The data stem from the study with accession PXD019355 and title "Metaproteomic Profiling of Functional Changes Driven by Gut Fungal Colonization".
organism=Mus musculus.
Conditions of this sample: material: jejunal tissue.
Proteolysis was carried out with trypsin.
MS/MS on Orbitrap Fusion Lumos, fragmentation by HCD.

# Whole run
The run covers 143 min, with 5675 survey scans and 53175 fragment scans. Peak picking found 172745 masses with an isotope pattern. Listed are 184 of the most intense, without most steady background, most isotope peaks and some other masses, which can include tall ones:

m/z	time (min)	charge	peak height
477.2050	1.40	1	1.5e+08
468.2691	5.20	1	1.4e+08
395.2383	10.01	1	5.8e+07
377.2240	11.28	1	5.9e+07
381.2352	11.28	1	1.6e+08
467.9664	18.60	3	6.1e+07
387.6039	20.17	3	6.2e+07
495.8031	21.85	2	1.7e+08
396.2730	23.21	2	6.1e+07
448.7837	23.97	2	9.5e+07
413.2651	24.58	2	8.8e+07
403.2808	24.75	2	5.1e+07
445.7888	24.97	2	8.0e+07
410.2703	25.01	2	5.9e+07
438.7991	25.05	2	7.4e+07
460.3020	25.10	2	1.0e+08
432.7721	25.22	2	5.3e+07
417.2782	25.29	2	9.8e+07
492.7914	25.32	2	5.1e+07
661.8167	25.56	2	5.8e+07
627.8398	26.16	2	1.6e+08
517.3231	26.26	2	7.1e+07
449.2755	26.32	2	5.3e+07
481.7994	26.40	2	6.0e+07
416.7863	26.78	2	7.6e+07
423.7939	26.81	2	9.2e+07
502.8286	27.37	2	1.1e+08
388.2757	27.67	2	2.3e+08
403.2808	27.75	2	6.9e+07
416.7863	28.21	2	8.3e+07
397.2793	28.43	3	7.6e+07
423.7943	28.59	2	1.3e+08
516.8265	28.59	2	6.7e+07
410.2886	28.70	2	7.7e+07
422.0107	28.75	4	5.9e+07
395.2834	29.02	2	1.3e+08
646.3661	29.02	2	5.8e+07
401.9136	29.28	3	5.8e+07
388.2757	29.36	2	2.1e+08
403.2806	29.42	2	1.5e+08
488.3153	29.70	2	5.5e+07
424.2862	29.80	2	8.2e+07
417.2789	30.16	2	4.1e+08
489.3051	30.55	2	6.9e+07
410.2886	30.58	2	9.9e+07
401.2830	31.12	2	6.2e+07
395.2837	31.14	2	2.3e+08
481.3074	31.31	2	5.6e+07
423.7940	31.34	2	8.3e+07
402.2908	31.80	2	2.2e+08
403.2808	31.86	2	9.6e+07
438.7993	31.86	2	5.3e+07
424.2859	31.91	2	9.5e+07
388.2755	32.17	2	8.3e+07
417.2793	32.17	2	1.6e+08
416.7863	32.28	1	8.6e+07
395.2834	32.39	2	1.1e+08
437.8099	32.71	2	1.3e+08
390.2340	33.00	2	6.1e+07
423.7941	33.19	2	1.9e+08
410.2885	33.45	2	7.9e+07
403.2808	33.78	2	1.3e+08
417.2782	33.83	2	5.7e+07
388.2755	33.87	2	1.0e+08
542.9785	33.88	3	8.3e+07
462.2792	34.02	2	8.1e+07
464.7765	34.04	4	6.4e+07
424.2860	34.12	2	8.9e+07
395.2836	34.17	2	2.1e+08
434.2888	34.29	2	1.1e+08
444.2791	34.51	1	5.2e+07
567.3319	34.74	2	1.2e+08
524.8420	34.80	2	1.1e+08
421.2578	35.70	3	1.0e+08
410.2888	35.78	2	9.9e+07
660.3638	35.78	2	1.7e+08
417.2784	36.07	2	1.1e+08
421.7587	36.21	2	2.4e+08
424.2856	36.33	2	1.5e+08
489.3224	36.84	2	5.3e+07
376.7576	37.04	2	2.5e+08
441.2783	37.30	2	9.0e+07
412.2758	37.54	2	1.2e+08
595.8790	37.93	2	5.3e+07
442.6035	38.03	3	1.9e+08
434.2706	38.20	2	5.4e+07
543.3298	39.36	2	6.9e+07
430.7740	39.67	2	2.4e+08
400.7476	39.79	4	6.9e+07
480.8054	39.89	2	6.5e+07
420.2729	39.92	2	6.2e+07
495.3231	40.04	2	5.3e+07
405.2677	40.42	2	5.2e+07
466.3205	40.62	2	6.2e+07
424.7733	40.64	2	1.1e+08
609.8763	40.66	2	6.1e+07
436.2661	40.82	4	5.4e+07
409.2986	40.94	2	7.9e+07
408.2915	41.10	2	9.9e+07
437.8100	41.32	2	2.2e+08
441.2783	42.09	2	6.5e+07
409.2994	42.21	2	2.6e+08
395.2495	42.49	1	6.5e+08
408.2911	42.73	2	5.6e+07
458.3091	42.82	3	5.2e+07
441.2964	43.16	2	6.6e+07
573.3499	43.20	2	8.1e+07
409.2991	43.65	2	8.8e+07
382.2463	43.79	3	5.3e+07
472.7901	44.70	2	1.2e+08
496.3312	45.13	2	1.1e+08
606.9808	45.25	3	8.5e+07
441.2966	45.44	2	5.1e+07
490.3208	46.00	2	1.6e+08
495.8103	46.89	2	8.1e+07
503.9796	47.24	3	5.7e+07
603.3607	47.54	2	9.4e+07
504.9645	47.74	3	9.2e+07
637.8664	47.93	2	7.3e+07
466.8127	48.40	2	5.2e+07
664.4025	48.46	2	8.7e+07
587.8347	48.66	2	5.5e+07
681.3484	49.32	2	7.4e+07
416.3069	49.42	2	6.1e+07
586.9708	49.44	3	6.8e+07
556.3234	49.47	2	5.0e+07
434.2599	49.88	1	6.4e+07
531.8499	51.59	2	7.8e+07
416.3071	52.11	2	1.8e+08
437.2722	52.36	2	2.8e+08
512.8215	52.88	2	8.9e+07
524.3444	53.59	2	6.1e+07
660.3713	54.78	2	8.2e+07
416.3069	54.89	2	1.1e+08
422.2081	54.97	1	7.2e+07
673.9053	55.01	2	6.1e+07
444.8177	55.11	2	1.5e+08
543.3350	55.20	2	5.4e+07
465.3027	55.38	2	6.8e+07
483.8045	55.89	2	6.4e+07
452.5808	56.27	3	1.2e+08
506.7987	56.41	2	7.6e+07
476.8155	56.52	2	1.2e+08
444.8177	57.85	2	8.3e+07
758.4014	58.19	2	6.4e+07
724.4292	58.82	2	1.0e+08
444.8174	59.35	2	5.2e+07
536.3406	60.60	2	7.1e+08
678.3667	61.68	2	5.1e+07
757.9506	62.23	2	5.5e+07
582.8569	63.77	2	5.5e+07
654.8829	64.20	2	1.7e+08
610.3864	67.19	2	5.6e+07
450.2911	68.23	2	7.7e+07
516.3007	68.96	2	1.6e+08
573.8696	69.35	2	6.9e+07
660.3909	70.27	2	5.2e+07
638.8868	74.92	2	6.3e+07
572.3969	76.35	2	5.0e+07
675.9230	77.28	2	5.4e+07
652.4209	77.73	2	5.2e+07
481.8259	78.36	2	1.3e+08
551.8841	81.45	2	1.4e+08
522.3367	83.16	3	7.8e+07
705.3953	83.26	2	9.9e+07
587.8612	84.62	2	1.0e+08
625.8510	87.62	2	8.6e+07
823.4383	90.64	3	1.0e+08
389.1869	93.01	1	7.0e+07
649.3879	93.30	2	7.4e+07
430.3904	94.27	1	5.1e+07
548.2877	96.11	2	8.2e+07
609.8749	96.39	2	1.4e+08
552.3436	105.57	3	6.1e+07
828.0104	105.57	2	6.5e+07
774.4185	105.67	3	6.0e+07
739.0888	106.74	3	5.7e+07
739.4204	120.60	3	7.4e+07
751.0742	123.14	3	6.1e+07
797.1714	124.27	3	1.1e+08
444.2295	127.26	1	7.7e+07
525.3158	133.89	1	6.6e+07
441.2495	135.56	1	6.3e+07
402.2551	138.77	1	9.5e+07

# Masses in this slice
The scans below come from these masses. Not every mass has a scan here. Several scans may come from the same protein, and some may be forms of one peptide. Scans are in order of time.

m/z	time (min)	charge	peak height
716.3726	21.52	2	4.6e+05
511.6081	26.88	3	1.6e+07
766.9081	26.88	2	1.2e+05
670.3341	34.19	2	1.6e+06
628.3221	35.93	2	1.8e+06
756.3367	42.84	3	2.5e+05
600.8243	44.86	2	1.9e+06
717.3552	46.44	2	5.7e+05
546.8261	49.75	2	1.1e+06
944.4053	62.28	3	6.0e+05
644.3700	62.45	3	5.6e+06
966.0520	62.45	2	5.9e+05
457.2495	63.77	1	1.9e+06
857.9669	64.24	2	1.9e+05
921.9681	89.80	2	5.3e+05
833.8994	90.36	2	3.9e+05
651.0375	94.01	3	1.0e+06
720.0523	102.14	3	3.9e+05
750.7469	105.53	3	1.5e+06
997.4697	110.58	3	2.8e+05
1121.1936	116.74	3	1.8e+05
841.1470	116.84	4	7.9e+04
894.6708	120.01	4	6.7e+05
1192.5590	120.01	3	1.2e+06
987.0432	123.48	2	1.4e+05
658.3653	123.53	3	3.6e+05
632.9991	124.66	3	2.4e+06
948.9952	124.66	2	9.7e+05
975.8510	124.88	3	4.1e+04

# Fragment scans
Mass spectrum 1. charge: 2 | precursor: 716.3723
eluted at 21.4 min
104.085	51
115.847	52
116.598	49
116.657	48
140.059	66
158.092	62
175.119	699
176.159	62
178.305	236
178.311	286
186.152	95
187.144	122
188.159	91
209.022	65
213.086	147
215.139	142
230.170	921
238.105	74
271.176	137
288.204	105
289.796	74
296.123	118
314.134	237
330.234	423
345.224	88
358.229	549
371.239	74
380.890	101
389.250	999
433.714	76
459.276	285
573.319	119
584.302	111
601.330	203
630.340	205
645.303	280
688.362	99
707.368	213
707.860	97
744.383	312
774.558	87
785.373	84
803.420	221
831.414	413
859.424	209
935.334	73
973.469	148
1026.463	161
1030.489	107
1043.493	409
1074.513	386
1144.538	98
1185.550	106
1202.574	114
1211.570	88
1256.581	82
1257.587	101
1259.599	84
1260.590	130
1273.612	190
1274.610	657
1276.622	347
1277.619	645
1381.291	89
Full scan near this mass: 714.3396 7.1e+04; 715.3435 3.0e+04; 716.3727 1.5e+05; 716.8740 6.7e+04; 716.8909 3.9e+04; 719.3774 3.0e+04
Peaks accounted for: y3 at 389.250 | tag ion at 230.170 | y1 at 175.119 | b1 at 358.229 | a1 at 330.234 | b6 at 831.414 | b8 at 1043.493 | y10 at 1074.513 | b5 at 744.383 | b2 at 459.276 | internal PDT at 314.134 | a6 at 803.420 | prec-H2O²⁺ at 707.368 | y8 at 859.424 | b4 at 630.340 | y5 at 601.330 | b8-NH3 at 1026.463 | y9 at 973.469 | internal PD at 213.086 | internal TL at 215.139 | y2-NH3 at 271.176 | internal TL-CO at 187.144 | b3 at 573.319 | internal PDT-H2O at 296.123 | y5-NH3 at 584.302 | y2 at 288.204 | y6 at 688.362 | b9 at 1144.538 | prec-NH3²⁺ at 707.860 | y7-NH3 at 785.373 | y3-H2O at 371.239 | y1-NH3 at 158.092
Possible peptides:
  [TMT6plex]-QTNGNSPDTLR - 99%
Protein: Chymotrypsin-like elastase family member 2A (Cela2a, P05208)

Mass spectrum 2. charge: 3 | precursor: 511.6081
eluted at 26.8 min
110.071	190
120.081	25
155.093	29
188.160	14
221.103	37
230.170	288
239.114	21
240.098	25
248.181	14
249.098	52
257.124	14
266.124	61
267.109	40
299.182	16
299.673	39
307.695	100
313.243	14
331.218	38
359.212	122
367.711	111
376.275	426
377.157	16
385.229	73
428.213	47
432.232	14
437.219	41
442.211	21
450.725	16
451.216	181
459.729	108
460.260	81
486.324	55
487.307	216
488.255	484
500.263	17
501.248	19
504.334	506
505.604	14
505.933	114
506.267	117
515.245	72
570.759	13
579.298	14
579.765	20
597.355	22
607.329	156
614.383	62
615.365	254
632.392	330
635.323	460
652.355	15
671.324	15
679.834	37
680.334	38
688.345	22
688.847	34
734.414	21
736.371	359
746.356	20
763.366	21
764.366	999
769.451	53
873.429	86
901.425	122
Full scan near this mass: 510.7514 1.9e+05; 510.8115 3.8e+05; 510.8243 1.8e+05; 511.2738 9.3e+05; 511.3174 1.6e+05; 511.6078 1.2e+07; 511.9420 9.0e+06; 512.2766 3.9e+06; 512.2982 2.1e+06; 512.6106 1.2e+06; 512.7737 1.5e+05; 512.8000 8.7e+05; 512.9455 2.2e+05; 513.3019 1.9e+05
Peaks accounted for: b4 at 764.366 | y2 at 504.334 | b2 at 488.255 | b3 at 635.323 | y1 at 376.275 | a4 at 736.371 | y3 at 632.392 | tag ion at 230.170 | y3-NH3 at 615.365 | y2-NH3 at 487.307 | Imm-H at 110.071 | b5²⁺ at 451.216 | a3 at 607.329 | b1 at 359.212 | b5 at 901.425 | prec-NH3³⁺ iso1 at 506.267 | prec-NH3³⁺ at 505.933 | a5 at 873.429 | a2 at 460.260 | y4²⁺ at 385.229 | b6²⁺ at 515.245 | y3-H2O at 614.383 | internal HQ at 266.124 | y2-H2O at 486.324 | y4 at 769.451 | internal EH-H2O at 249.098 | internal EH at 267.109 | a1 at 331.218 | Imm-F at 120.081 | internal EH-CO at 239.114 | b5-H2O²⁺ at 442.211 | b4-H2O at 746.356 | prec-H2O³⁺ at 505.604 | internal QQ at 257.124 | y7-NH3²⁺ at 579.298 | b7-NH3²⁺ at 570.759
Possible peptides:
  [TMT6plex]-EEFEHQQK[TMT6plex] - 99%
Protein: Heat shock cognate 71 kDa protein (Hspa8, P63017)

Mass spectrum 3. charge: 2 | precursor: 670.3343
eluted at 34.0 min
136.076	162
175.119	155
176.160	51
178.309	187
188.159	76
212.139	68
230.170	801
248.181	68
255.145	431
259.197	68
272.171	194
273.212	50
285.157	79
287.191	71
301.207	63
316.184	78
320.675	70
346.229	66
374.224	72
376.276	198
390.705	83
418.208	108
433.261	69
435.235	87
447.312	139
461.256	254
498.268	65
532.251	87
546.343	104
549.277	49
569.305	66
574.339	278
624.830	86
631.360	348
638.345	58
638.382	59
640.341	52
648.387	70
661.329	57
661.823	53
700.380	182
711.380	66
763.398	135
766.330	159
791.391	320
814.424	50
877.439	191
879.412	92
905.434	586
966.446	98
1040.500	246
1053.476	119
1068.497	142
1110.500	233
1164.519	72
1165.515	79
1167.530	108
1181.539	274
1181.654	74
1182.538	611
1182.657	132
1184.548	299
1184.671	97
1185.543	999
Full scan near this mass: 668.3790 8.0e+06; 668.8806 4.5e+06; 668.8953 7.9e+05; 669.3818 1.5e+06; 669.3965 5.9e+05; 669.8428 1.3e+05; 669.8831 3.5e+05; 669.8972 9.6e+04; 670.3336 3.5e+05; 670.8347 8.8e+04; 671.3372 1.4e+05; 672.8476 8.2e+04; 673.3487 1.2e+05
Peaks accounted for: tag ion at 230.170 | b7 at 905.434 | y2-NH3 at 255.145 | b5 at 631.360 | b6 at 791.391 | b4 at 574.339 | b3 at 461.256 | a8 at 1040.500 | y2 at 272.171 | a7 at 877.439 | Imm-Y at 136.076 | y6 at 766.330 | y1 at 175.119 | b8 at 1068.497 | a6 at 763.398 | y9 at 1053.476 | y3-NH3 at 418.208 | a4 at 546.343 | y8 at 966.446 | y7 at 879.412 | y3 at 435.235 | y4-NH3 at 532.251 | b2 at 374.224 | b1 at 287.191 | a3 at 433.261 | a1 at 259.197 | a2 at 346.229 | prec-H2O²⁺ at 661.329 | prec-NH3²⁺ at 661.823 | y4 at 549.277
Possible peptides:
  [TMT6plex]-GSSLGC[Carbamidomethyl]NYPR - 99%
Protein: Chymotrypsin-like elastase family member 2A (Cela2a, P05208)

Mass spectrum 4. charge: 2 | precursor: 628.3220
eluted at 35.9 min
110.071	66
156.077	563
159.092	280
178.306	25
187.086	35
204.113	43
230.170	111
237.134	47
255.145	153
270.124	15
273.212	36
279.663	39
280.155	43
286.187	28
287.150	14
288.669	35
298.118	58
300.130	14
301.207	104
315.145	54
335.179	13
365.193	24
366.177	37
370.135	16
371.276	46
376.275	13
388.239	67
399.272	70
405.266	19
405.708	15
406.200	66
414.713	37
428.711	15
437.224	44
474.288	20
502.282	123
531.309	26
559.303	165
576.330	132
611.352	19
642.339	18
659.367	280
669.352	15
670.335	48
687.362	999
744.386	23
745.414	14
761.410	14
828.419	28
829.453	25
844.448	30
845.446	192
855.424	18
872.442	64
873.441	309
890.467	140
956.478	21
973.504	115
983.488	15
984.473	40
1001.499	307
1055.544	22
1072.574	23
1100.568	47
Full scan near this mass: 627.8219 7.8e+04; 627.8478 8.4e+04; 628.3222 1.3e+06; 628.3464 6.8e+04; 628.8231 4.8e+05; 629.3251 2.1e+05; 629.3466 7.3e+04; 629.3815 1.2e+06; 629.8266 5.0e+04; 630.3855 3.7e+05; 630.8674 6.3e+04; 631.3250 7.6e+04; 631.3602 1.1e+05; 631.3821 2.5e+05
Peaks accounted for: b5 at 687.362 | y1 at 156.077 | b6 at 873.441 | b7 at 1001.499 | a5 at 659.367 | Imm-W at 159.092 | a6 at 845.446 | b4 at 559.303 | y2 at 255.145 | b3 at 502.282 | a7 at 973.504 | tag ion at 230.170 | b1 at 301.207 | b2 at 388.239 | Imm-H at 110.071 | internal QW at 315.145 | b5-NH3 at 670.335 | b8 at 1100.568 | y2-H2O at 237.134 | b7-NH3 at 984.473 | y3-NH3 at 366.177 | a1 at 273.212 | a4 at 531.309 | y3-H2O at 365.193 | a8 at 1072.574 | a3 at 474.288 | b6-H2O at 855.424 | b5-H2O at 669.352 | b7-H2O at 983.488 | internal QW-CO at 287.150 | internal NGQ at 300.130
Possible peptides:
  [TMT6plex]-ASNGQWQVH - 99%
Protein: Chymotrypsin-like elastase family member 2A (Cela2a, P05208)

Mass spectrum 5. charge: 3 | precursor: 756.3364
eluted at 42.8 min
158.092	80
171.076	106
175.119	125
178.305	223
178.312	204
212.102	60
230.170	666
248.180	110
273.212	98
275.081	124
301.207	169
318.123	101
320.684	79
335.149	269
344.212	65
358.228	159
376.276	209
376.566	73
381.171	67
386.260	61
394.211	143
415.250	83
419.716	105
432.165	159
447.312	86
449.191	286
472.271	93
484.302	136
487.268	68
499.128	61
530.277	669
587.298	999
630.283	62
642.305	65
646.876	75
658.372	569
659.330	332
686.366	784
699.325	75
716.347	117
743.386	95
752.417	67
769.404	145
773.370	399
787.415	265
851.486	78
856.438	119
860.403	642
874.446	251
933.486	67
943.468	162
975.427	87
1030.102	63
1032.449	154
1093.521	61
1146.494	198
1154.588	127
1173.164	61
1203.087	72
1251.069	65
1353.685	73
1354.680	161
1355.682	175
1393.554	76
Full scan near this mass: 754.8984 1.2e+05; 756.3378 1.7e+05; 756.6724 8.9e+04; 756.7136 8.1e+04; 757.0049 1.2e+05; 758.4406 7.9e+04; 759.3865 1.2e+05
Peaks accounted for: b5 at 587.298 | b6 at 686.366 | b4 at 530.277 | tag ion at 230.170 | y8 at 860.403 | a6 at 658.372 | y7 at 773.370 | y5 at 659.330 | y3 at 449.191 | y2 at 335.149 | b7 at 787.415 | b8 at 874.446 | y11 at 1146.494 | b1 at 301.207 | b9-H2O at 943.468 | b2 at 358.228 | y3-NH3 at 432.165 | y10 at 1032.449 | b7-H2O at 769.404 | y1 at 175.119 | internal C[Carbamidomethyl]N at 275.081 | b8-H2O at 856.438 | y6 at 716.347 | y2-NH3 at 318.123 | a1 at 273.212 | y9 at 975.427 | b3 at 415.250 | y1-NH3 at 158.092 | y13 at 1393.554 | y6-NH3 at 699.325 | y5-NH3 at 642.305 | internal GGP at 212.102
Possible peptides:
  [TMT6plex]-AGGDGVTSSC[Carbamidomethyl]NGDSGGPLNC[Carbamidomethyl]R - 99%
Protein: Chymotrypsin-like elastase family member 2A (Cela2a, P05208)

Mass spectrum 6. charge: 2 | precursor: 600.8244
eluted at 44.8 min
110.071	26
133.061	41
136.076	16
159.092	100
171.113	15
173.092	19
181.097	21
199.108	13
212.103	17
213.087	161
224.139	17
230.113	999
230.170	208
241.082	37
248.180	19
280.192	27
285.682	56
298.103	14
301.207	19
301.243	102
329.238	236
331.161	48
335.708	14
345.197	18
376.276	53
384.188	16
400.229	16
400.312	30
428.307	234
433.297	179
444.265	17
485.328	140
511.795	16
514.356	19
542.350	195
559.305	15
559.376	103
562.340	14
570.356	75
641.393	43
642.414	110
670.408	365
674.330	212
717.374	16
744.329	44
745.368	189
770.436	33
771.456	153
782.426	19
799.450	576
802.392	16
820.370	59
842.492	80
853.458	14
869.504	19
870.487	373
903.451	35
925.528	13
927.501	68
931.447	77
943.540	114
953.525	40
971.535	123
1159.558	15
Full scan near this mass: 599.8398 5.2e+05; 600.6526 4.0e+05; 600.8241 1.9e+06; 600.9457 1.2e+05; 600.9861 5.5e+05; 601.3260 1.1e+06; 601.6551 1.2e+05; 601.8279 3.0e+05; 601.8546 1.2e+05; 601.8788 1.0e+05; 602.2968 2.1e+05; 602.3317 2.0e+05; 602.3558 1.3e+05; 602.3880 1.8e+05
Peaks accounted for: y2 at 230.113 | b6 at 799.450 | b7 at 870.487 | b5 at 670.408 | b1 at 329.238 | b2 at 428.307 | tag ion at 230.170 | b4 at 542.350 | y2-NH3 at 213.087 | a6 at 771.456 | b3 at 485.328 | b8 at 971.535 | a8 at 943.540 | a5 at 642.414 | a1 at 301.243 | a7 at 842.492 | y3 at 331.161 | y1 at 133.061 | b8-H2O at 953.525 | a2 at 400.312 | internal TP-H2O at 181.097 | internal AT at 173.092 | b6-NH3 at 782.426 | a4 at 514.356 | y2-H2O at 212.103 | y4-H2O at 384.188 | internal TP-CO at 171.113 | b7-NH3 at 853.458 | internal TP at 199.108
Possible peptides:
  [TMT6plex]-VVGGQEATPN - 99%
Protein: Chymotrypsin-like elastase family member 2A (Cela2a, P05208)

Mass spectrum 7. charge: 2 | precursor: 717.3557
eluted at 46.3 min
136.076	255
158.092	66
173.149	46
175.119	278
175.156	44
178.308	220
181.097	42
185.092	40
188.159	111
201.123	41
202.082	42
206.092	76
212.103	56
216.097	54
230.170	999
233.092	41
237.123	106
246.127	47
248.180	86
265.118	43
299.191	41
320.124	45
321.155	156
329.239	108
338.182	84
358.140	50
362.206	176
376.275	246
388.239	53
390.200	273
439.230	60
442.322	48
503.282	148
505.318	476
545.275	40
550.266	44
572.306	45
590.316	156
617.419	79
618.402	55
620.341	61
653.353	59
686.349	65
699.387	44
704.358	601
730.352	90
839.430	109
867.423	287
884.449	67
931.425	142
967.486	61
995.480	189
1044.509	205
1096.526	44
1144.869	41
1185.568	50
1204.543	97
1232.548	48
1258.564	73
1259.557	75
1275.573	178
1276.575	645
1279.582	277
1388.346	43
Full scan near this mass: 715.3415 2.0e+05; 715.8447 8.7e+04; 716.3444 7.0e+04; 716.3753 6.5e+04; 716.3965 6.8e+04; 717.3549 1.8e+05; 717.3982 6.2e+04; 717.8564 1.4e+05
Peaks accounted for: tag ion at 230.170 | b4 at 704.358 | b5 at 867.423 | y1 at 175.119 | b1 at 390.200 | Imm-Y at 136.076 | y8 at 1044.509 | b6 at 995.480 | a1 at 362.206 | b3 at 590.316 | y2-NH3 at 321.155 | b2 at 503.282 | y7 at 931.425 | a5 at 839.430 | y5 at 730.352 | y2 at 338.182 | y1-NH3 at 158.092 | b4-H2O at 686.349 | a6 at 967.486 | y3 at 439.230 | b3-H2O at 572.306 | y4-NH3 at 550.266 | b7 at 1096.526
Possible peptides:
  [TMT6plex]-C[Carbamidomethyl]LSNYQTYR - 99%
Protein: Chymotrypsin-like elastase family member 2A (Cela2a, P05208)

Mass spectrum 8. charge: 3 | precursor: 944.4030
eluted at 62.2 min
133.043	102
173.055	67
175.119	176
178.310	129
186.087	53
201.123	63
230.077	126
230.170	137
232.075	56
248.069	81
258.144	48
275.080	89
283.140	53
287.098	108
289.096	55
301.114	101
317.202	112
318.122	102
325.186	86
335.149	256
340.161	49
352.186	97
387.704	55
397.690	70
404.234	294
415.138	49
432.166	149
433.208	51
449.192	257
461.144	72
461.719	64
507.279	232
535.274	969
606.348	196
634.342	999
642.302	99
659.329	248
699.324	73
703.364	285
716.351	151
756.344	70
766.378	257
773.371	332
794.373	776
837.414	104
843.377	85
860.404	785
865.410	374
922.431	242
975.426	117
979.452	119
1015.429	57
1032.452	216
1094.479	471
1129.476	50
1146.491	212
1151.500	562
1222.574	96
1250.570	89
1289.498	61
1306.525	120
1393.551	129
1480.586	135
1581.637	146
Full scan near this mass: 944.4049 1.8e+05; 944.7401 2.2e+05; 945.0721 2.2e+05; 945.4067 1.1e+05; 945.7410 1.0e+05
Against scan 5, the neutral mass is about 564.20 Da heavier. Shared peaks include scan 5's y5, y6, y7, y8, y9, y10, y11 and y13. Shifted by that mass: scan 5's b1 to 865.410 (b6 here), b2 to 922.431 (b7 here), b3 to 979.452 (b8 here), b4 to 1094.479 (b9 here), b5 to 1151.500 (b10 here).
Peaks accounted for: b4 at 634.342 | b3 at 535.274 | y8 at 860.404 | b5 at 794.373 | b10 at 1151.500 | b9 at 1094.479 | b6 at 865.410 | y7 at 773.371 | b2 at 404.234 | a5 at 766.378 | y3 at 449.192 | y2 at 335.149 | y5 at 659.329 | b7 at 922.431 | a3 at 507.279 | y10 at 1032.452 | y11 at 1146.491 | a4 at 606.348 | y1 at 175.119 | y6 at 716.351 | y3-NH3 at 432.166 | y15 at 1581.637 | tag ion at 230.170 | y14 at 1480.586 | y13 at 1393.551 | internal GGD at 230.077 | y12 at 1306.525 | b8 at 979.452 | y9 at 975.426 | b1 at 317.202 | internal NGD at 287.098 | a6 at 837.414 | y2-NH3 at 318.122 | Imm-C(cam) at 133.043 | internal AGGD at 301.114 | y5-NH3 at 642.302 | a11 at 1222.574 | b11 at 1250.570 | internal C[Carbamidomethyl]N at 275.080 | internal PLN at 325.186 | y8-NH3 at 843.377 | internal SC[Carbamidomethyl] at 248.069 | y6-NH3 at 699.324 | y7-NH3 at 756.344 | internal GD at 173.055 | internal VT at 201.123 | y12-NH3 at 1289.498 | y10-NH3 at 1015.429 | internal C[Carbamidomethyl]A at 232.075 | internal C[Carbamidomethyl]AG at 289.096 | internal AGG at 186.087 | y11-NH3 at 1129.476 | internal GVT at 258.144
Possible peptides:
  [TMT6plex]-SSMVC[Carbamidomethyl]AGGDGVTSSC[Carbamidomethyl]NGDSGGPLNC[Carbamidomethyl]R - 99%
Protein: Chymotrypsin-like elastase family member 2A (Cela2a, P05208)

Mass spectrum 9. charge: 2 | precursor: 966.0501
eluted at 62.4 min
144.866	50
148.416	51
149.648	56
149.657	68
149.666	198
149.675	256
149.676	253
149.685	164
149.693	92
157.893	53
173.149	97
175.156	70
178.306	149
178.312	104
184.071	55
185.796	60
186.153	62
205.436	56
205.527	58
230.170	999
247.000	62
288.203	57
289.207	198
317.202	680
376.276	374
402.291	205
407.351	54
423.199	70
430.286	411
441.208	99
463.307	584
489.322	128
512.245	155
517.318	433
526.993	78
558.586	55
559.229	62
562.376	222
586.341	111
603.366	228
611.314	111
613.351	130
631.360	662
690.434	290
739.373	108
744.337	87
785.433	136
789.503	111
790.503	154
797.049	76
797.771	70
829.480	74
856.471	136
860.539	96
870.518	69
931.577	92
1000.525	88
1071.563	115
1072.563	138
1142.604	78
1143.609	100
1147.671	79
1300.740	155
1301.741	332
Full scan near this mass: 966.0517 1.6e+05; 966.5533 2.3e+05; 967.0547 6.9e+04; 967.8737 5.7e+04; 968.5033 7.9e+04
Peaks accounted for: tag ion at 230.170 | b1 at 317.202 | b4 at 631.360 | y2 at 463.307 | b3 at 517.318 | b2 at 430.286 | y1 at 376.276 | y4 at 690.434 | a4 at 603.366 | y3 at 562.376 | a2 at 402.291 | a1 at 289.207 | y12 at 1300.740 | b10 iso1 at 1072.563 | b6 at 785.433 | b7 at 856.471 | b4-H2O at 613.351 | a3 at 489.322 | b10 at 1071.563 | y5 at 789.503 | b11 iso1 at 1143.609 | internal PGAGSA at 441.208 | y6 at 860.539 | y7 at 931.577 | b9 at 1000.525 | b11 at 1142.604
Possible peptides:
  [TMT6plex]-SLSNPGAGSAAVQVSK[TMT6plex] - 99%
Protein: Chymotrypsin-like elastase family member 2A (Cela2a, P05208)

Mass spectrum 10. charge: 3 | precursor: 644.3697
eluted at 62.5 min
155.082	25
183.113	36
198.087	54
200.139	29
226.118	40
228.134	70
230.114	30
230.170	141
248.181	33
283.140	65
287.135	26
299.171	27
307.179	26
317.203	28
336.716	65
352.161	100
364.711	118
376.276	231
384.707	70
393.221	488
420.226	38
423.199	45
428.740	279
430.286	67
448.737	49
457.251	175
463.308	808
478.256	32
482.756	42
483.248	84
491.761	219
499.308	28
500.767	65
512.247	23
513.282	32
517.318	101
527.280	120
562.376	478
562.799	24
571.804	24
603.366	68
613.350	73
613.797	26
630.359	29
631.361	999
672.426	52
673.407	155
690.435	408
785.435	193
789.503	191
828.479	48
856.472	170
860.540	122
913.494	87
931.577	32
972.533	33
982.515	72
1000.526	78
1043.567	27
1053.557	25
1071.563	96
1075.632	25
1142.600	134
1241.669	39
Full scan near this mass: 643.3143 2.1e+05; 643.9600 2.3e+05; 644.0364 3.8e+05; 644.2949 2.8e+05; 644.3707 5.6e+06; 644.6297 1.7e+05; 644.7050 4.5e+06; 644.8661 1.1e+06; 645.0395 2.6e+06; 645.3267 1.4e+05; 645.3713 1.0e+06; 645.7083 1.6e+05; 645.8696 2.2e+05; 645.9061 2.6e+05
Same neutral mass as scan 9, in a different charge state and at about the same time. Shared peaks include that scan's b11, y1, y2, y3, y4, y5, y6 and y7.
Peaks accounted for: b4 at 631.361 | y2 at 463.308 | y3 at 562.376 | y4 at 690.435 | y1 at 376.276 | b6 at 785.435 | y5 at 789.503 | b7 at 856.472 | y4-NH3 at 673.407 | tag ion at 230.170 | b11 at 1142.600 | y6 at 860.540 | b3 at 517.318 | b10 at 1071.563 | b8 at 913.494 | b9 at 1000.526 | b4-H2O at 613.350 | b9-H2O at 982.515 | internal VQ at 228.134 | a4 at 603.366 | b2 at 430.286 | y4-H2O²⁺ at 336.716 | internal PGAG at 283.140 | y4-H2O at 672.426 | a7 at 828.479 | internal PGA at 226.118 | b12 at 1241.669 | a9 at 972.533 | y7 at 931.577 | internal SAA at 230.114 | internal VQ-CO at 200.139 | b3-H2O at 499.308 | b1 at 317.203 | internal AVQ at 299.171 | a10 at 1043.567 | internal AGSA at 287.135 | b10-H2O at 1053.557 | internal PG at 155.082 | y9 at 1075.632
Possible peptides:
  [TMT6plex]-SLSNPGAGSAAVQVSK[TMT6plex] - 99%
Protein: Chymotrypsin-like elastase family member 2A (Cela2a, P05208)

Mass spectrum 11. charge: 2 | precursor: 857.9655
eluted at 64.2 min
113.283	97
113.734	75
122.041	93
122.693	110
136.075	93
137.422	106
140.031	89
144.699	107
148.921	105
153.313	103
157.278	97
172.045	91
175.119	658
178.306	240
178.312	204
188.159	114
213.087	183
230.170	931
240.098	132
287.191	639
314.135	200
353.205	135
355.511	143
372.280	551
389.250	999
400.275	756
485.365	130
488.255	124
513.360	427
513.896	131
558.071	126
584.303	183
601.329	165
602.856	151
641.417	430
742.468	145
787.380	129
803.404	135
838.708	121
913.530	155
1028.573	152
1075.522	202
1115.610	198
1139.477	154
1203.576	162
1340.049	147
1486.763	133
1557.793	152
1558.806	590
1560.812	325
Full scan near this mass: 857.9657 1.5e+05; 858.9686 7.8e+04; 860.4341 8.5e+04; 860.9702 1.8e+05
Against scan 1, this peptide measures about 283.19 Da heavier. The peaks in common include scan 1's y1, y3 and y5. Shifted by that mass: that scan's b1 to 641.417 (b4 here), b2 to 742.468 (b5 here), b4 to 913.530 (b7 here).
Peaks accounted for: y3 at 389.250 | tag ion at 230.170 | b2 at 400.275 | y1 at 175.119 | b1 at 287.191 | a2 at 372.280 | b4 at 641.417 | b3 at 513.360 | internal PDT at 314.135 | internal PD at 213.087 | y5-NH3 at 584.303 | y5 at 601.329 | b7 at 913.530 | b5 at 742.468 | a3 at 485.365
Possible peptides:
  [TMT6plex]-GLLQTNGNSPDTLR - 99%
Protein: Chymotrypsin-like elastase family member 2A (Cela2a, P05208)

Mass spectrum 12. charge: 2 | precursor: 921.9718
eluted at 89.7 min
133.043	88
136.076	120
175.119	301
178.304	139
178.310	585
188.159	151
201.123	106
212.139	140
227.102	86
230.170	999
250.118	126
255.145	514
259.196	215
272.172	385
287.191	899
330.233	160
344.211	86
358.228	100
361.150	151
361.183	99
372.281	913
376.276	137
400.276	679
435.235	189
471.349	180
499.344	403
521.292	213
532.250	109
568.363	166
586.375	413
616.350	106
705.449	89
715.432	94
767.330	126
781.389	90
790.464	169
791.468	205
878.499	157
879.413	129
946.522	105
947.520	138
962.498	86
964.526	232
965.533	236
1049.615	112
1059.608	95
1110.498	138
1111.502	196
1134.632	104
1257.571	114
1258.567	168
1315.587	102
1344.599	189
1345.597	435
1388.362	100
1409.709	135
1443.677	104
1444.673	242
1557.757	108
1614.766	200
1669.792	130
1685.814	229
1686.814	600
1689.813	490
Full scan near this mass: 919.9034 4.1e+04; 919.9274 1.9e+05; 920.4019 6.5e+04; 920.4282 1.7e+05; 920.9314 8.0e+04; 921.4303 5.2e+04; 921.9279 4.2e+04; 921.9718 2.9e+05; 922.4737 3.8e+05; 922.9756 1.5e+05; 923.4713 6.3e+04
Compared with scan 3, the neutral mass is about 503.28 Da heavier. Recurring here: that scan's b1, y1, y2, y3 and y7. Moved by the same mass: scan 3's b3 to 964.526 (b8 here), b5 to 1134.632 (b10 here).
Peaks accounted for: tag ion at 230.170 | a2 at 372.281 | b1 at 287.191 | b2 at 400.276 | y2-NH3 at 255.145 | b4 at 586.375 | b3 at 499.344 | y2 at 272.172 | y1 at 175.119 | b8 iso1 at 965.533 | b8 at 964.526 | a1 at 259.196 | y3 at 435.235 | y12 at 1344.599 | a3 at 471.349 | b6 at 790.464 | y11 iso1 at 1258.567 | b4-H2O at 568.363 | y10 at 1110.498 | y7 at 879.413 | Imm-Y at 136.076 | y11 at 1257.571 | y4-NH3 at 532.250 | internal SL at 201.123 | b8-H2O at 946.522 | b10 at 1134.632 | y13 at 1443.677 | b9-H2O at 1059.608 | b5-H2O at 715.432 | Imm-C(cam) at 133.043
Possible peptides:
  [TMT6plex]-GIVSFGSSLGC[Carbamidomethyl]NYPR - 99%
Protein: Chymotrypsin-like elastase family member 2A (Cela2a, P05208)

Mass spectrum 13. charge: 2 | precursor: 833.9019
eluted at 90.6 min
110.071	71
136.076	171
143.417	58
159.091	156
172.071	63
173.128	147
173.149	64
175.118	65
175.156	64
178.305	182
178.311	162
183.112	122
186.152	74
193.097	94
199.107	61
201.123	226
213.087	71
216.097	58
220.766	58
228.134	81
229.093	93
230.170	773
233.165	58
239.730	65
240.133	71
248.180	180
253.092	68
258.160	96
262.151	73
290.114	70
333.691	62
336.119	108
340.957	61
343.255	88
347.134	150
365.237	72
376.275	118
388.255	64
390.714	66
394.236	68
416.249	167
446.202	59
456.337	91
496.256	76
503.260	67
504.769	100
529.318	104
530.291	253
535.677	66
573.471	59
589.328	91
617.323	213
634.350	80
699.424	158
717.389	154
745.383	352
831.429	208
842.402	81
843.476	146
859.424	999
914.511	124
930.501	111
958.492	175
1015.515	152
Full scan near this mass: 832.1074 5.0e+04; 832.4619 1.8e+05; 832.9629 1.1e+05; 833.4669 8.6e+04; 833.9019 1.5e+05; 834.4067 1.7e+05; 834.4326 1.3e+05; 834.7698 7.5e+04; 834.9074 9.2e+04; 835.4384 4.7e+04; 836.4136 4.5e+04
Peaks accounted for: b5 at 859.424 | tag ion at 230.170 | b4 at 745.383 | b2 at 530.291 | b3 at 617.323 | a5 at 831.429 | b6 at 958.492 | Imm-Y at 136.076 | b1 at 416.249 | Imm-W at 159.091 | a4 at 717.389 | b7 at 1015.515 | a6 at 930.501 | internal GYD at 336.119 | internal GNG at 229.093 | a3 at 589.328 | b5-NH3 at 842.402 | a1 at 388.255
Possible peptides:
  [TMT6plex]-WNSQNVGNGYDIA - 98%
Protein: Chymotrypsin-like elastase family member 2A (Cela2a, P05208)

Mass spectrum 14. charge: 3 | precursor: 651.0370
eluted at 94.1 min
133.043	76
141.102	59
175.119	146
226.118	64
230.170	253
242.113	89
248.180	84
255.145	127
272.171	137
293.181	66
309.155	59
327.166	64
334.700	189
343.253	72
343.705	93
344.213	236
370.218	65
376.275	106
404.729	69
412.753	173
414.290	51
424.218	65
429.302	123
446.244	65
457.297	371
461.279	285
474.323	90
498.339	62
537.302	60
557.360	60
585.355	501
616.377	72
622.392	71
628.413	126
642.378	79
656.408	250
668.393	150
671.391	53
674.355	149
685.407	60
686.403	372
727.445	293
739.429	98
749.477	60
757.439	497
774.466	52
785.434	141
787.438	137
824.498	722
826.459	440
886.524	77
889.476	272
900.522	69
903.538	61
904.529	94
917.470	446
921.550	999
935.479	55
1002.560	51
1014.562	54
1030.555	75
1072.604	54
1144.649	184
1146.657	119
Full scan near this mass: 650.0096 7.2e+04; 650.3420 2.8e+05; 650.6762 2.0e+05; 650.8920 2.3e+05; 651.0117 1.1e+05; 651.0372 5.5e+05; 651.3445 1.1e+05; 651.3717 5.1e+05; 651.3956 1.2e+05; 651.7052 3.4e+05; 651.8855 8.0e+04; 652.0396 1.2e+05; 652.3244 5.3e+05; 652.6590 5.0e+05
Peaks accounted for: y9 at 921.550 | y8 at 824.498 | b3 at 585.355 | b5 at 757.439 | b6 at 917.470 | b4 at 686.403 | b2 at 457.297 | y7 at 727.445 | y9²⁺ at 461.279 | a6 at 889.476 | tag ion at 230.170 | y6 at 656.408 | b1 at 344.213 | y8²⁺ at 412.753 | b4-H2O at 668.393 | y1 at 175.119 | y2 at 272.171 | y2-NH3 at 255.145 | a2 at 429.302 | b5-H2O at 739.429 | y9-NH3 at 904.529 | Imm-C(cam) at 133.043 | b7 at 1030.555 | internal PPAGT at 424.218 | internal PAGT at 327.166 | internal PAG at 226.118 | y4 at 498.339 | y9-H2O at 903.538 | internal PPAGTI at 537.302 | a3 at 557.360 | a7 at 1002.560
Possible peptides:
  [TMT6plex]-NIQTAC[Carbamidomethyl]LPPAGTILPR - 99%
Protein: Chymotrypsin-like elastase family member 2A (Cela2a, P05208)

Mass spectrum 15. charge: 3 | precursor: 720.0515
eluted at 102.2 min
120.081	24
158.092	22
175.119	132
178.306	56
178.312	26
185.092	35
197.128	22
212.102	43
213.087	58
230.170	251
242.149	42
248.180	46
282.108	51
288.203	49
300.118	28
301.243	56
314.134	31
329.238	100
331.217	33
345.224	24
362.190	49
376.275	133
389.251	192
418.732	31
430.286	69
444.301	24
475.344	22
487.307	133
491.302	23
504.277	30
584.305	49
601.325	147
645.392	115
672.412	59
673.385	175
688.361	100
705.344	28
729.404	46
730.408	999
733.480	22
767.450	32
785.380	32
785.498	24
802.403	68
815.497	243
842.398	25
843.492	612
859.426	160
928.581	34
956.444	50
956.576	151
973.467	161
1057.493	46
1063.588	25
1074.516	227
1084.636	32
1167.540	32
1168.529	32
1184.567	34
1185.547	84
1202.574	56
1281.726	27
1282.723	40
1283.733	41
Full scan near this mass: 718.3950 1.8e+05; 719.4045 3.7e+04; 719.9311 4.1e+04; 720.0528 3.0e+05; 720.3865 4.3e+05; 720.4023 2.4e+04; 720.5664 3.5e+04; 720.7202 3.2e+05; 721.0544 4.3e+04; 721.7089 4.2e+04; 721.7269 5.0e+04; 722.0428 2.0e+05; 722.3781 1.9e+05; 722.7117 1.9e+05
Against scan 11, this peptide measures about 443.22 Da heavier. Recurring here: that scan's y1, y3 and y5. Moved by the same mass: scan 11's b1 to 730.408 (b5 here), b2 to 843.492 (b6 here), b3 to 956.576 (b7 here), b4 to 1084.636 (b8 here).
Peaks accounted for: b5 at 730.408 | b6 at 843.492 | tag ion at 230.170 | a6 at 815.497 | y10 at 1074.516 | y3 at 389.251 | b4 at 673.385 | y9 at 973.467 | y8 at 859.426 | b7 at 956.576 | y5 at 601.325 | b3 at 487.307 | y1 at 175.119 | a4 at 645.392 | y6 at 688.361 | b1 at 329.238 | y11-NH3 at 1185.547 | b2 at 430.286 | y7 at 802.403 | internal PD at 213.087 | y11 at 1202.574 | a1 at 301.243 | internal SPD-H2O at 282.108 | y9-NH3 at 956.444 | y2 at 288.203 | y5-NH3 at 584.305 | y10-NH3 at 1057.493 | internal LQ at 242.149 | internal SP at 185.092 | a7 at 928.581 | y11-H2O at 1184.567 | y7-NH3 at 785.380 | b8 at 1084.636 | internal PDT at 314.134 | y4 at 504.277 | internal SPD at 300.118 | y8-NH3 at 842.398 | y1-NH3 at 158.092
Possible peptides:
  [TMT6plex]-VTGWGLLQTNGNSPDTLR - 99%
Protein: Chymotrypsin-like elastase family member 2A (Cela2a, P05208)

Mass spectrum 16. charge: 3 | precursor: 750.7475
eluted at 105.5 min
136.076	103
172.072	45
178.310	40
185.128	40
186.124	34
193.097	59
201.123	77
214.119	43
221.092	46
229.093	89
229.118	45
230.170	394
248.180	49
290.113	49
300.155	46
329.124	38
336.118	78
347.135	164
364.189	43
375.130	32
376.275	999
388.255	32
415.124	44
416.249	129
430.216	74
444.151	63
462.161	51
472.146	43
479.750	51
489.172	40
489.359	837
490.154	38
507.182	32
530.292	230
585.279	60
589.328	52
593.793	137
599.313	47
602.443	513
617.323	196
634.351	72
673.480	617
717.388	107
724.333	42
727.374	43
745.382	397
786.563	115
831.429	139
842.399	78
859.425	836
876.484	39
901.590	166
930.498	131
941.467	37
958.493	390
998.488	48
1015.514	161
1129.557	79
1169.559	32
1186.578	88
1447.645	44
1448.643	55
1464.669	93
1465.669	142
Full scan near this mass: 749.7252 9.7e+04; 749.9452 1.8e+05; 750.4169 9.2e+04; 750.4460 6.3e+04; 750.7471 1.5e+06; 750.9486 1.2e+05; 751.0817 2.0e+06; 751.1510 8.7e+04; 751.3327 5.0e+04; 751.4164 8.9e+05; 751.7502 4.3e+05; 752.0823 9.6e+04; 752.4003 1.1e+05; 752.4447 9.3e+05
Against scan 13, the neutral mass is about 583.43 Da heavier. Shared peaks include that scan's b1, b2, b3, b4, b5, b6 and b7.
Peaks accounted for: y1 at 376.275 | y2 at 489.359 | b5 at 859.425 | y4 at 673.480 | y3 at 602.443 | b4 at 745.382 | tag ion at 230.170 | b6 at 958.493 | b2 at 530.292 | b3 at 617.323 | y6 at 901.590 | b7 at 1015.514 | b11 iso1 at 1465.669 | a5 at 831.429 | a6 at 930.498 | b1 at 416.249 | y5 at 786.563 | a4 at 717.388 | Imm-Y at 136.076 | b11 at 1464.669 | internal GNG at 229.093 | b9 at 1186.578 | b8 at 1129.557 | internal GYD at 336.118 | b5-NH3 at 842.399 | internal DI-CO at 201.123 | internal GY-CO at 193.097 | b11-NH3 iso1 at 1448.643 | a3 at 589.328 | b7-NH3 at 998.488 | b3-H2O at 599.313 | internal DIA at 300.155 | internal GY at 221.092 | internal DI at 229.118 | internal GN at 172.072 | b11-NH3 at 1447.645 | internal NV at 214.119 | b4-H2O at 727.374 | internal IA at 185.128 | b6-NH3 at 941.467 | internal NV-CO at 186.124 | b9-NH3 at 1169.559 | a1 at 388.255
Possible peptides:
  [TMT6plex]-WNSQNVGNGYDIALIK[TMT6plex] - 99%
Protein: Chymotrypsin-like elastase family member 2A (Cela2a, P05208)

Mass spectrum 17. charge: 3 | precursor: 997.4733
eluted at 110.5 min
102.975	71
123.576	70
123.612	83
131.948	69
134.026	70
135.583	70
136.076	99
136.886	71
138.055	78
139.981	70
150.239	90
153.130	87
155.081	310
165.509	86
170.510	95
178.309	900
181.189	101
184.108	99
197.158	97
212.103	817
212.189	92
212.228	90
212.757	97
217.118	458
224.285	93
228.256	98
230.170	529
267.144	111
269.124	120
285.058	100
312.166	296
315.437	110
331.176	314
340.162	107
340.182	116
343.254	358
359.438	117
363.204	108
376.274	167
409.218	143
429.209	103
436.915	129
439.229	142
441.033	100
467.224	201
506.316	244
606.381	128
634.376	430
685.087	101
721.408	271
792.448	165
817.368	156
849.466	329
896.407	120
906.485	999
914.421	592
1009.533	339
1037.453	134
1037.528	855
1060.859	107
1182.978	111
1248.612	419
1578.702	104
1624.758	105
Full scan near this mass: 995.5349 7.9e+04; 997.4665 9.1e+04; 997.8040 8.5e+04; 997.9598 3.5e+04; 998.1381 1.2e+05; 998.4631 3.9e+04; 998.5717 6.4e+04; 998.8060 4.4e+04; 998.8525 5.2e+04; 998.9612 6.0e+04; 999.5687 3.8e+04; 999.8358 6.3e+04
Peaks accounted for: b7 at 906.485 | b8 at 1037.528 | internal PGG at 212.103 | y11 at 914.421 | tag ion at 230.170 | y2 at 217.118 | b3 at 634.376 | b11 at 1248.612 | b1 at 343.254 | a8 at 1009.533 | b6 at 849.466 | internal PG at 155.081 | b4 at 721.408 | b2 at 506.316 | internal PPSGGA at 467.224 | b5 at 792.448 | y10 at 817.368 | a3 at 606.381 | y11-H2O at 896.407 | internal PGGG at 269.124 | internal PGGGA at 340.162 | Imm-Y at 136.076
Possible peptides:
  [TMT6plex]-LYQSAGGMPGGMPGGFPGGGAPPSGGASSGPT - 90%
Protein: Heat shock cognate 71 kDa protein (Hspa8, P63017)

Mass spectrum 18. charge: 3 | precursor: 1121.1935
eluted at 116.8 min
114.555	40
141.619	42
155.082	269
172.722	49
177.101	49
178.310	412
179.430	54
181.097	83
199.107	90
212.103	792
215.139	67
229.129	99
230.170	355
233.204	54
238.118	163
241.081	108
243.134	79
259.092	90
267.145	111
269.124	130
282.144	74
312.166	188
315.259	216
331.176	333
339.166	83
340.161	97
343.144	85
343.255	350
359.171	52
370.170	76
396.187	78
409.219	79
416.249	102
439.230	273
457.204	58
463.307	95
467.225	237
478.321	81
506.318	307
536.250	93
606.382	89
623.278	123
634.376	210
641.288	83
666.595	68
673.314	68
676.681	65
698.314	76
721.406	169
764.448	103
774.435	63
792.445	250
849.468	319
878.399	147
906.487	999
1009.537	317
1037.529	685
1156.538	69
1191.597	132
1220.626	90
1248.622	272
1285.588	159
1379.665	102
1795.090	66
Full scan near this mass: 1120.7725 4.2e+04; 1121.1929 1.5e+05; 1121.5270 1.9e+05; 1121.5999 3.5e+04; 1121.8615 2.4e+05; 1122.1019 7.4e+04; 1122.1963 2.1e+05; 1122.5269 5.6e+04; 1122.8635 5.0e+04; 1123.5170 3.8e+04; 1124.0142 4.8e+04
Relative to scan 17, this peptide measures about 371.16 Da heavier. The peaks in common include scan 17's b2, b3, b4, b5, b6, b7, b8 and b11. Moved by the same mass: that scan's y11 to 1285.588 (y14 here).
Peaks accounted for: b7 at 906.487 | internal PGG at 212.103 | b8 at 1037.529 | tag ion at 230.170 | b1 at 343.255 | b6 at 849.468 | a8 at 1009.537 | b2 at 506.318 | b11 at 1248.622 | internal PG at 155.082 | b5 at 792.445 | internal PPSGGA at 467.225 | a1 at 315.259 | b3 at 634.376 | b4 at 721.406 | y14 at 1285.588 | b10 at 1191.597 | internal PGGG at 269.124 | a5 at 764.448 | b12 at 1379.665 | internal PGGGA at 340.161 | y2-H2O at 259.092 | internal PT at 199.107 | a11 at 1220.626 | a3 at 606.382 | internal GGMP at 343.144 | internal PT-H2O at 181.097 | internal PPSG at 339.166 | a2 at 478.321 | internal IE at 243.134 | internal PPSGG at 396.187 | internal PSGGA at 370.170 | internal PPS at 282.144 | internal TI at 215.139 | b5-H2O at 774.435 | internal PSGGAS at 457.204 | internal PGGF at 359.171
Possible peptides:
  [TMT6plex]-LYQSAGGMPGGMPGGFPGGGAPPSGGASSGPTIEE - 90%
Protein: Heat shock cognate 71 kDa protein (Hspa8, P63017)

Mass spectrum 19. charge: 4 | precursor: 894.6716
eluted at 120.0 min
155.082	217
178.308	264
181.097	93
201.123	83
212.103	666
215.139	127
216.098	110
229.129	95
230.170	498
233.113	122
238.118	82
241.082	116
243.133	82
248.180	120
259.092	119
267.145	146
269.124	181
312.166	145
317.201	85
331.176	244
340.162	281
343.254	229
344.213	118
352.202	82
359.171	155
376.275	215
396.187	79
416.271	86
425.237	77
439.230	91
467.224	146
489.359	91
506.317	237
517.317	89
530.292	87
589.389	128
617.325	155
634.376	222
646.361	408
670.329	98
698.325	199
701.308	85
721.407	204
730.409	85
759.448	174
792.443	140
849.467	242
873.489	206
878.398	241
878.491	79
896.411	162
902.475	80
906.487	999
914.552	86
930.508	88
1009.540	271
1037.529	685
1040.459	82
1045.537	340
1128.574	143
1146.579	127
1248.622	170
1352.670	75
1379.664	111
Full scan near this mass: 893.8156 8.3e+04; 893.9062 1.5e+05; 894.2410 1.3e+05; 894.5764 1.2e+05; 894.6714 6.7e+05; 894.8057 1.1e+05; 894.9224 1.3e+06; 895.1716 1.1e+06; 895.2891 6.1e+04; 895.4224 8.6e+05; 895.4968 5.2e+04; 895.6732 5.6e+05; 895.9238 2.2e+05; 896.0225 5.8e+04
Compared with scan 18, the neutral mass is about 214.10 Da heavier. The peaks in common include that scan's b3, b4, b5, b6, b7, b8, b11 and b12.
Peaks accounted for: b7 at 906.487 | b8 at 1037.529 | internal PGG at 212.103 | tag ion at 230.170 | internal PGGGA at 340.162 | b6 at 849.467 | b2 at 506.317 | b1 at 343.254 | b3 at 634.376 | b4 at 721.407 | internal PGGG at 269.124 | b11 at 1248.622 | internal PGGF at 359.171 | internal PPSGGA at 467.224 | b5 at 792.443 | y2 at 233.113 | b12 at 1379.664 | internal SAG at 216.098 | internal PPSGG at 396.187 | a7 at 878.491
Possible peptides:
  [TMT6plex]-LYQSAGGMPGGMPGGFPGGGAPPSGGASSGPTIEEVD - 90%
Protein: Heat shock cognate 71 kDa protein (Hspa8, P63017)

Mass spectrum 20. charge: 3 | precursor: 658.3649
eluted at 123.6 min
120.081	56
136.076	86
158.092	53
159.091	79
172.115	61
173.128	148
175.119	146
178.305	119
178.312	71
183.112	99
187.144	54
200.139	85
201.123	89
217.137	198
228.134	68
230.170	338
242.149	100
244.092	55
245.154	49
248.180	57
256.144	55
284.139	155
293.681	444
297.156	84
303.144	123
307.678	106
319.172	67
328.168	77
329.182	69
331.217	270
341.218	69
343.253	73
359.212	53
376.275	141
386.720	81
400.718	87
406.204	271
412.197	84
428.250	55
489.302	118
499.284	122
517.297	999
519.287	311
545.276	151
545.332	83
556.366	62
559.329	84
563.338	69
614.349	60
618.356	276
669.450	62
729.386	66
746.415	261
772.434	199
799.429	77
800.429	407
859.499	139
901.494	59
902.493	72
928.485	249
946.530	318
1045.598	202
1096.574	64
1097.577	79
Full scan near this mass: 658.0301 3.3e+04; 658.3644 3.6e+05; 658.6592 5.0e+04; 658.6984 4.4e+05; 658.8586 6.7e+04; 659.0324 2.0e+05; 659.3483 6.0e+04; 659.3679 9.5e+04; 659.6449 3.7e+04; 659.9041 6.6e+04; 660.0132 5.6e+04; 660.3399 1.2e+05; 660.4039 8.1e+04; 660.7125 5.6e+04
Peaks accounted for: b2 at 517.297 | b4 at 800.429 | tag ion at 230.170 | y9 at 946.530 | y5 at 519.287 | y6 at 618.356 | y4 at 406.204 | b1 at 331.217 | y7 at 746.415 | b5 at 928.485 | y10 at 1045.598 | a4 at 772.434 | internal WP at 284.139 | internal SL-CO at 173.128 | y1 at 175.119 | y8 at 859.499 | b2-H2O at 499.284 | a2 at 489.302 | internal LQ at 242.149 | internal SL-H2O at 183.112 | internal SL at 201.123 | internal QV-CO at 200.139 | internal PWQ at 412.197 | Imm-W at 159.091 | b7-H2O iso1 at 1097.577 | internal LQV at 341.218 | internal SLQ at 329.182 | internal QV at 228.134 | y3 at 319.172 | y7-NH3 at 729.386 | b7-H2O at 1096.574 | b3 at 614.349 | internal QVSL at 428.250 | internal WP-CO at 256.144 | y1-NH3 at 158.092
Possible peptides:
  [TMT6plex]-TWPWQVSLQVLSSGR - 99%
Protein: Chymotrypsin-like elastase family member 2A (Cela2a, P05208)

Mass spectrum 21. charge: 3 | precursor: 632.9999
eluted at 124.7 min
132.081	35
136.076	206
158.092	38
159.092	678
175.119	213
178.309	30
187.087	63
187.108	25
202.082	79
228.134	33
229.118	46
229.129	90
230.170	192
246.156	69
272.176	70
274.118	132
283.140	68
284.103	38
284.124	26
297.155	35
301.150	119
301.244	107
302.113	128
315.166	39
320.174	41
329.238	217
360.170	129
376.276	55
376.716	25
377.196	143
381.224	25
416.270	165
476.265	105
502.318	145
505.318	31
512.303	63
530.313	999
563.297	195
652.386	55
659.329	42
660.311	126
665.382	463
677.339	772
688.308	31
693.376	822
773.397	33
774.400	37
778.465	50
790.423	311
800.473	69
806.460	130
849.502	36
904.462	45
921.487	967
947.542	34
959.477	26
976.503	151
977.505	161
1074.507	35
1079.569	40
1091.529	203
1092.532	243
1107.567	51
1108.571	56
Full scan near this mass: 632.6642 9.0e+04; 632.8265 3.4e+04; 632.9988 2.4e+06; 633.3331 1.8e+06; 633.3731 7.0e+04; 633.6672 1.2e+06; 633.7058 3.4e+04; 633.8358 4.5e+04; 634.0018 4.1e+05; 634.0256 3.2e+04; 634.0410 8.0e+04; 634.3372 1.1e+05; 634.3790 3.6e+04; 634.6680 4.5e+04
Peaks accounted for: b3 at 530.313 | b6 at 921.487 | b4 at 693.376 | y6 at 677.339 | Imm-W at 159.092 | a4 at 665.382 | y7 at 790.423 | y9 iso1 at 1092.532 | b1 at 329.238 | y1 at 175.119 | Imm-Y at 136.076 | y9 at 1091.529 | y5 at 563.297 | tag ion at 230.170 | b2 at 416.270 | y8 iso1 at 977.505 | y8 at 976.503 | a3 at 502.318 | y3 at 377.196 | internal DW-CO at 274.118 | b5 at 806.460 | y3-NH3 at 360.170 | internal DW at 302.113 | y6-NH3 at 660.311 | internal NSV at 301.150 | a1 at 301.244 | y4 at 476.265 | y2-NH3 at 229.129 | internal SN at 202.082 | y2 at 246.156 | internal NSV-H2O at 283.140 | b3-H2O at 512.303 | b7 iso1 at 1108.571 | b7 at 1107.567 | a5 at 778.465 | internal ID at 229.118 | b6-NH3 at 904.462 | y6-H2O at 659.329 | a7 at 1079.569 | internal INS at 315.166 | y1-NH3 at 158.092 | y9-NH3 at 1074.507 | internal INS-H2O at 297.155 | y7-NH3 at 773.397 | internal IN at 228.134 | y8-NH3 at 959.477 | internal SV at 187.108
Possible peptides:
  [TMT6plex]-VSNYIDWINSVMAR - 99%
Protein: Chymotrypsin-like elastase family member 2A (Cela2a, P05208)

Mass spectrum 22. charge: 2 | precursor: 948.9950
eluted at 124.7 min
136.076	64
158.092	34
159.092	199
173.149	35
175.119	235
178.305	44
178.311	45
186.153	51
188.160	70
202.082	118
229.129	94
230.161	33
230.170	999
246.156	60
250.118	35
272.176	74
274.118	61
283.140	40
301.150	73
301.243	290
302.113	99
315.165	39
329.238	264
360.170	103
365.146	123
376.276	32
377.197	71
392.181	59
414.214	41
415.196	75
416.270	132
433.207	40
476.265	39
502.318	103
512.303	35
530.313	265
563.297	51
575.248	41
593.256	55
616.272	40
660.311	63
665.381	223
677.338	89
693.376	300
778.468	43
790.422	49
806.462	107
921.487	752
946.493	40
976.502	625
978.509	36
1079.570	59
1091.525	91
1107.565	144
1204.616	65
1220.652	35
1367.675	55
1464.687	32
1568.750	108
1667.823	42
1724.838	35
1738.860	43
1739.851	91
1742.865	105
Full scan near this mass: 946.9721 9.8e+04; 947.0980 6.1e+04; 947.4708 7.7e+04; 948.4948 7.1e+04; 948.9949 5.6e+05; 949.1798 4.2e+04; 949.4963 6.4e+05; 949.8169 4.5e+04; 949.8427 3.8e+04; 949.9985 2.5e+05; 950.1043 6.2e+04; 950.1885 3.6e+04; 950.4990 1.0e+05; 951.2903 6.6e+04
The same neutral mass as scan 21, at another charge and at about the same time. Recurring here: that scan's y2, y3, y4, y5, y6, y7, y8 and y9.
Peaks accounted for: tag ion at 230.170 | b6 at 921.487 | y8 at 976.502 | b4 at 693.376 | a1 at 301.243 | b3 at 530.313 | b1 at 329.238 | y1 at 175.119 | a4 at 665.381 | Imm-W at 159.092 | b7 at 1107.565 | b2 at 416.270 | internal SNY at 365.146 | internal SN at 202.082 | y13 at 1568.750 | b5 at 806.462 | a3 at 502.318 | y3-NH3 at 360.170 | internal DW at 302.113 | y2-NH3 at 229.129 | y9 at 1091.525 | y6 at 677.338 | internal IDW at 415.196 | internal NSV at 301.150 | y3 at 377.197 | y10 at 1204.616 | Imm-Y at 136.076 | y6-NH3 at 660.311 | internal DW-CO at 274.118 | y2 at 246.156 | a7 at 1079.570 | internal YID at 392.181 | y11 at 1367.675 | y5 at 563.297 | y7 at 790.422 | a5 at 778.468 | internal WIN at 414.214 | internal NSV-H2O at 283.140 | y4 at 476.265 | internal INS at 315.165 | b3-H2O at 512.303 | b8 at 1220.652 | y1-NH3 at 158.092 | y12-NH3 at 1464.687
Possible peptides:
  [TMT6plex]-VSNYIDWINSVMAR - 99%
Protein: Chymotrypsin-like elastase family member 2A (Cela2a, P05208)

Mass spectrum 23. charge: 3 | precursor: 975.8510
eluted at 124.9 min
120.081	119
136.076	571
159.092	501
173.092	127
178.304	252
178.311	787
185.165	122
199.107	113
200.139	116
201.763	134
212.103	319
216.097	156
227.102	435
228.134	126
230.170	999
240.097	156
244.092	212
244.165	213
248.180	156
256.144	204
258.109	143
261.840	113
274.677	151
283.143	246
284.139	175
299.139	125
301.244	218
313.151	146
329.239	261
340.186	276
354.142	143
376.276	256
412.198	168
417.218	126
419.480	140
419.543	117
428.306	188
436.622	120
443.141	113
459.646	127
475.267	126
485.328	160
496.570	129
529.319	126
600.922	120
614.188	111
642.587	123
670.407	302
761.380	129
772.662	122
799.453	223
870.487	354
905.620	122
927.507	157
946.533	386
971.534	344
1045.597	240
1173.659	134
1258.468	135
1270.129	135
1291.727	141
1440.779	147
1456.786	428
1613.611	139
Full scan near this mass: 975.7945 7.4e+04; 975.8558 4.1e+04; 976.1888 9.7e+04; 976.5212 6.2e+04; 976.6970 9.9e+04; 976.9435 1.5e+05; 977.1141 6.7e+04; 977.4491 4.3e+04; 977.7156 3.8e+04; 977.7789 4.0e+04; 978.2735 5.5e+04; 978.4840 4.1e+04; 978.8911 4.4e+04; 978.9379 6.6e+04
Compared with scan 6, the neutral mass is about 1724.90 Da heavier. Recurring here: scan 6's b1, b2, b3, b5, b6, b7 and b8.
Peaks accounted for: tag ion at 230.170 | Imm-W at 159.092 | y13 at 1456.786 | y9 at 946.533 | b7 at 870.487 | b8 at 971.534 | b5 at 670.407 | b1 at 329.239 | y10 at 1045.597 | b6 at 799.453 | a1 at 301.244 | b2 at 428.306 | internal PWQ at 412.198 | b3 at 485.328 | internal TPN at 313.151 | y11 at 1173.659
Possible peptides:
  [TMT6plex]-VVGGQEATPNTWPWQVSLQVLSSGR - 90%
Protein: Chymotrypsin-like elastase family member 2A (Cela2a, P05208)

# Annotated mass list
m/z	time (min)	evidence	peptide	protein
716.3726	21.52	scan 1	[TMT6plex]-QTNGNSPDTLR	Cela2a
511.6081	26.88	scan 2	[TMT6plex]-EEFEHQQK[TMT6plex]	Hspa8
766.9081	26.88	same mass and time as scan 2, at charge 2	[TMT6plex]-EEFEHQQK[TMT6plex]	Hspa8
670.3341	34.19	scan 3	[TMT6plex]-GSSLGC[Carbamidomethyl]NYPR	Cela2a
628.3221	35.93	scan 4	[TMT6plex]-ASNGQWQVH	Cela2a
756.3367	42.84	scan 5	[TMT6plex]-AGGDGVTSSC[Carbamidomethyl]NGDSGGPLNC[Carbamidomethyl]R	Cela2a
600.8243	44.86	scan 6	[TMT6plex]-VVGGQEATPN	Cela2a
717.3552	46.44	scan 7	[TMT6plex]-C[Carbamidomethyl]LSNYQTYR	Cela2a
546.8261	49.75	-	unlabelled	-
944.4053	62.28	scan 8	[TMT6plex]-SSMVC[Carbamidomethyl]AGGDGVTSSC[Carbamidomethyl]NGDSGGPLNC[Carbamidomethyl]R	Cela2a
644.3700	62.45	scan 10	[TMT6plex]-SLSNPGAGSAAVQVSK[TMT6plex]	Cela2a
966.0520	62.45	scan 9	[TMT6plex]-SLSNPGAGSAAVQVSK[TMT6plex]	Cela2a
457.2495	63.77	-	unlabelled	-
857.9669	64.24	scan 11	[TMT6plex]-GLLQTNGNSPDTLR	Cela2a
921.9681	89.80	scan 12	[TMT6plex]-GIVSFGSSLGC[Carbamidomethyl]NYPR	Cela2a
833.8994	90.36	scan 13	[TMT6plex]-WNSQNVGNGYDIA	Cela2a
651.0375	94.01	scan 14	[TMT6plex]-NIQTAC[Carbamidomethyl]LPPAGTILPR	Cela2a
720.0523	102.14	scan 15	[TMT6plex]-VTGWGLLQTNGNSPDTLR	Cela2a
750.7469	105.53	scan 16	[TMT6plex]-WNSQNVGNGYDIALIK[TMT6plex]	Cela2a
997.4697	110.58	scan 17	[TMT6plex]-LYQSAGGMPGGMPGGFPGGGAPPSGGASSGPT	Hspa8
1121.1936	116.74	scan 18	[TMT6plex]-LYQSAGGMPGGMPGGFPGGGAPPSGGASSGPTIEE	Hspa8
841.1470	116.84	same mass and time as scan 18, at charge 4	[TMT6plex]-LYQSAGGMPGGMPGGFPGGGAPPSGGASSGPTIEE	Hspa8
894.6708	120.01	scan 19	[TMT6plex]-LYQSAGGMPGGMPGGFPGGGAPPSGGASSGPTIEEVD	Hspa8
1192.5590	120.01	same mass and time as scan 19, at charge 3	[TMT6plex]-LYQSAGGMPGGMPGGFPGGGAPPSGGASSGPTIEEVD	Hspa8
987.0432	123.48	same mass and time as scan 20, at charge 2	[TMT6plex]-TWPWQVSLQVLSSGR	Cela2a
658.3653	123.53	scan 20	[TMT6plex]-TWPWQVSLQVLSSGR	Cela2a
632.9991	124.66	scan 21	[TMT6plex]-VSNYIDWINSVMAR	Cela2a
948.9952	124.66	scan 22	[TMT6plex]-VSNYIDWINSVMAR	Cela2a
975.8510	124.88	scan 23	[TMT6plex]-VVGGQEATPNTWPWQVSLQVLSSGR	Cela2a

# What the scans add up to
- Scans 1, 3, 4, 5, 6, 7, 8, 9, 10, 11, 12, 13, 14, 15, 16, 20, 21, 22 and 23: 17 peptides of Chymotrypsin-like elastase family member 2A (Cela2a, P05208). These scans cover residues 31-55, 76-84, 91-106, 113-128, 138-153, 159-176, 200-249 and 257-270 of its 271 residues.
- Scans 2, 17, 18 and 19: 4 peptides of Heat shock cognate 71 kDa protein (Hspa8, P63017). These scans cover residues 590-597 and 610-646 of its 646 residues.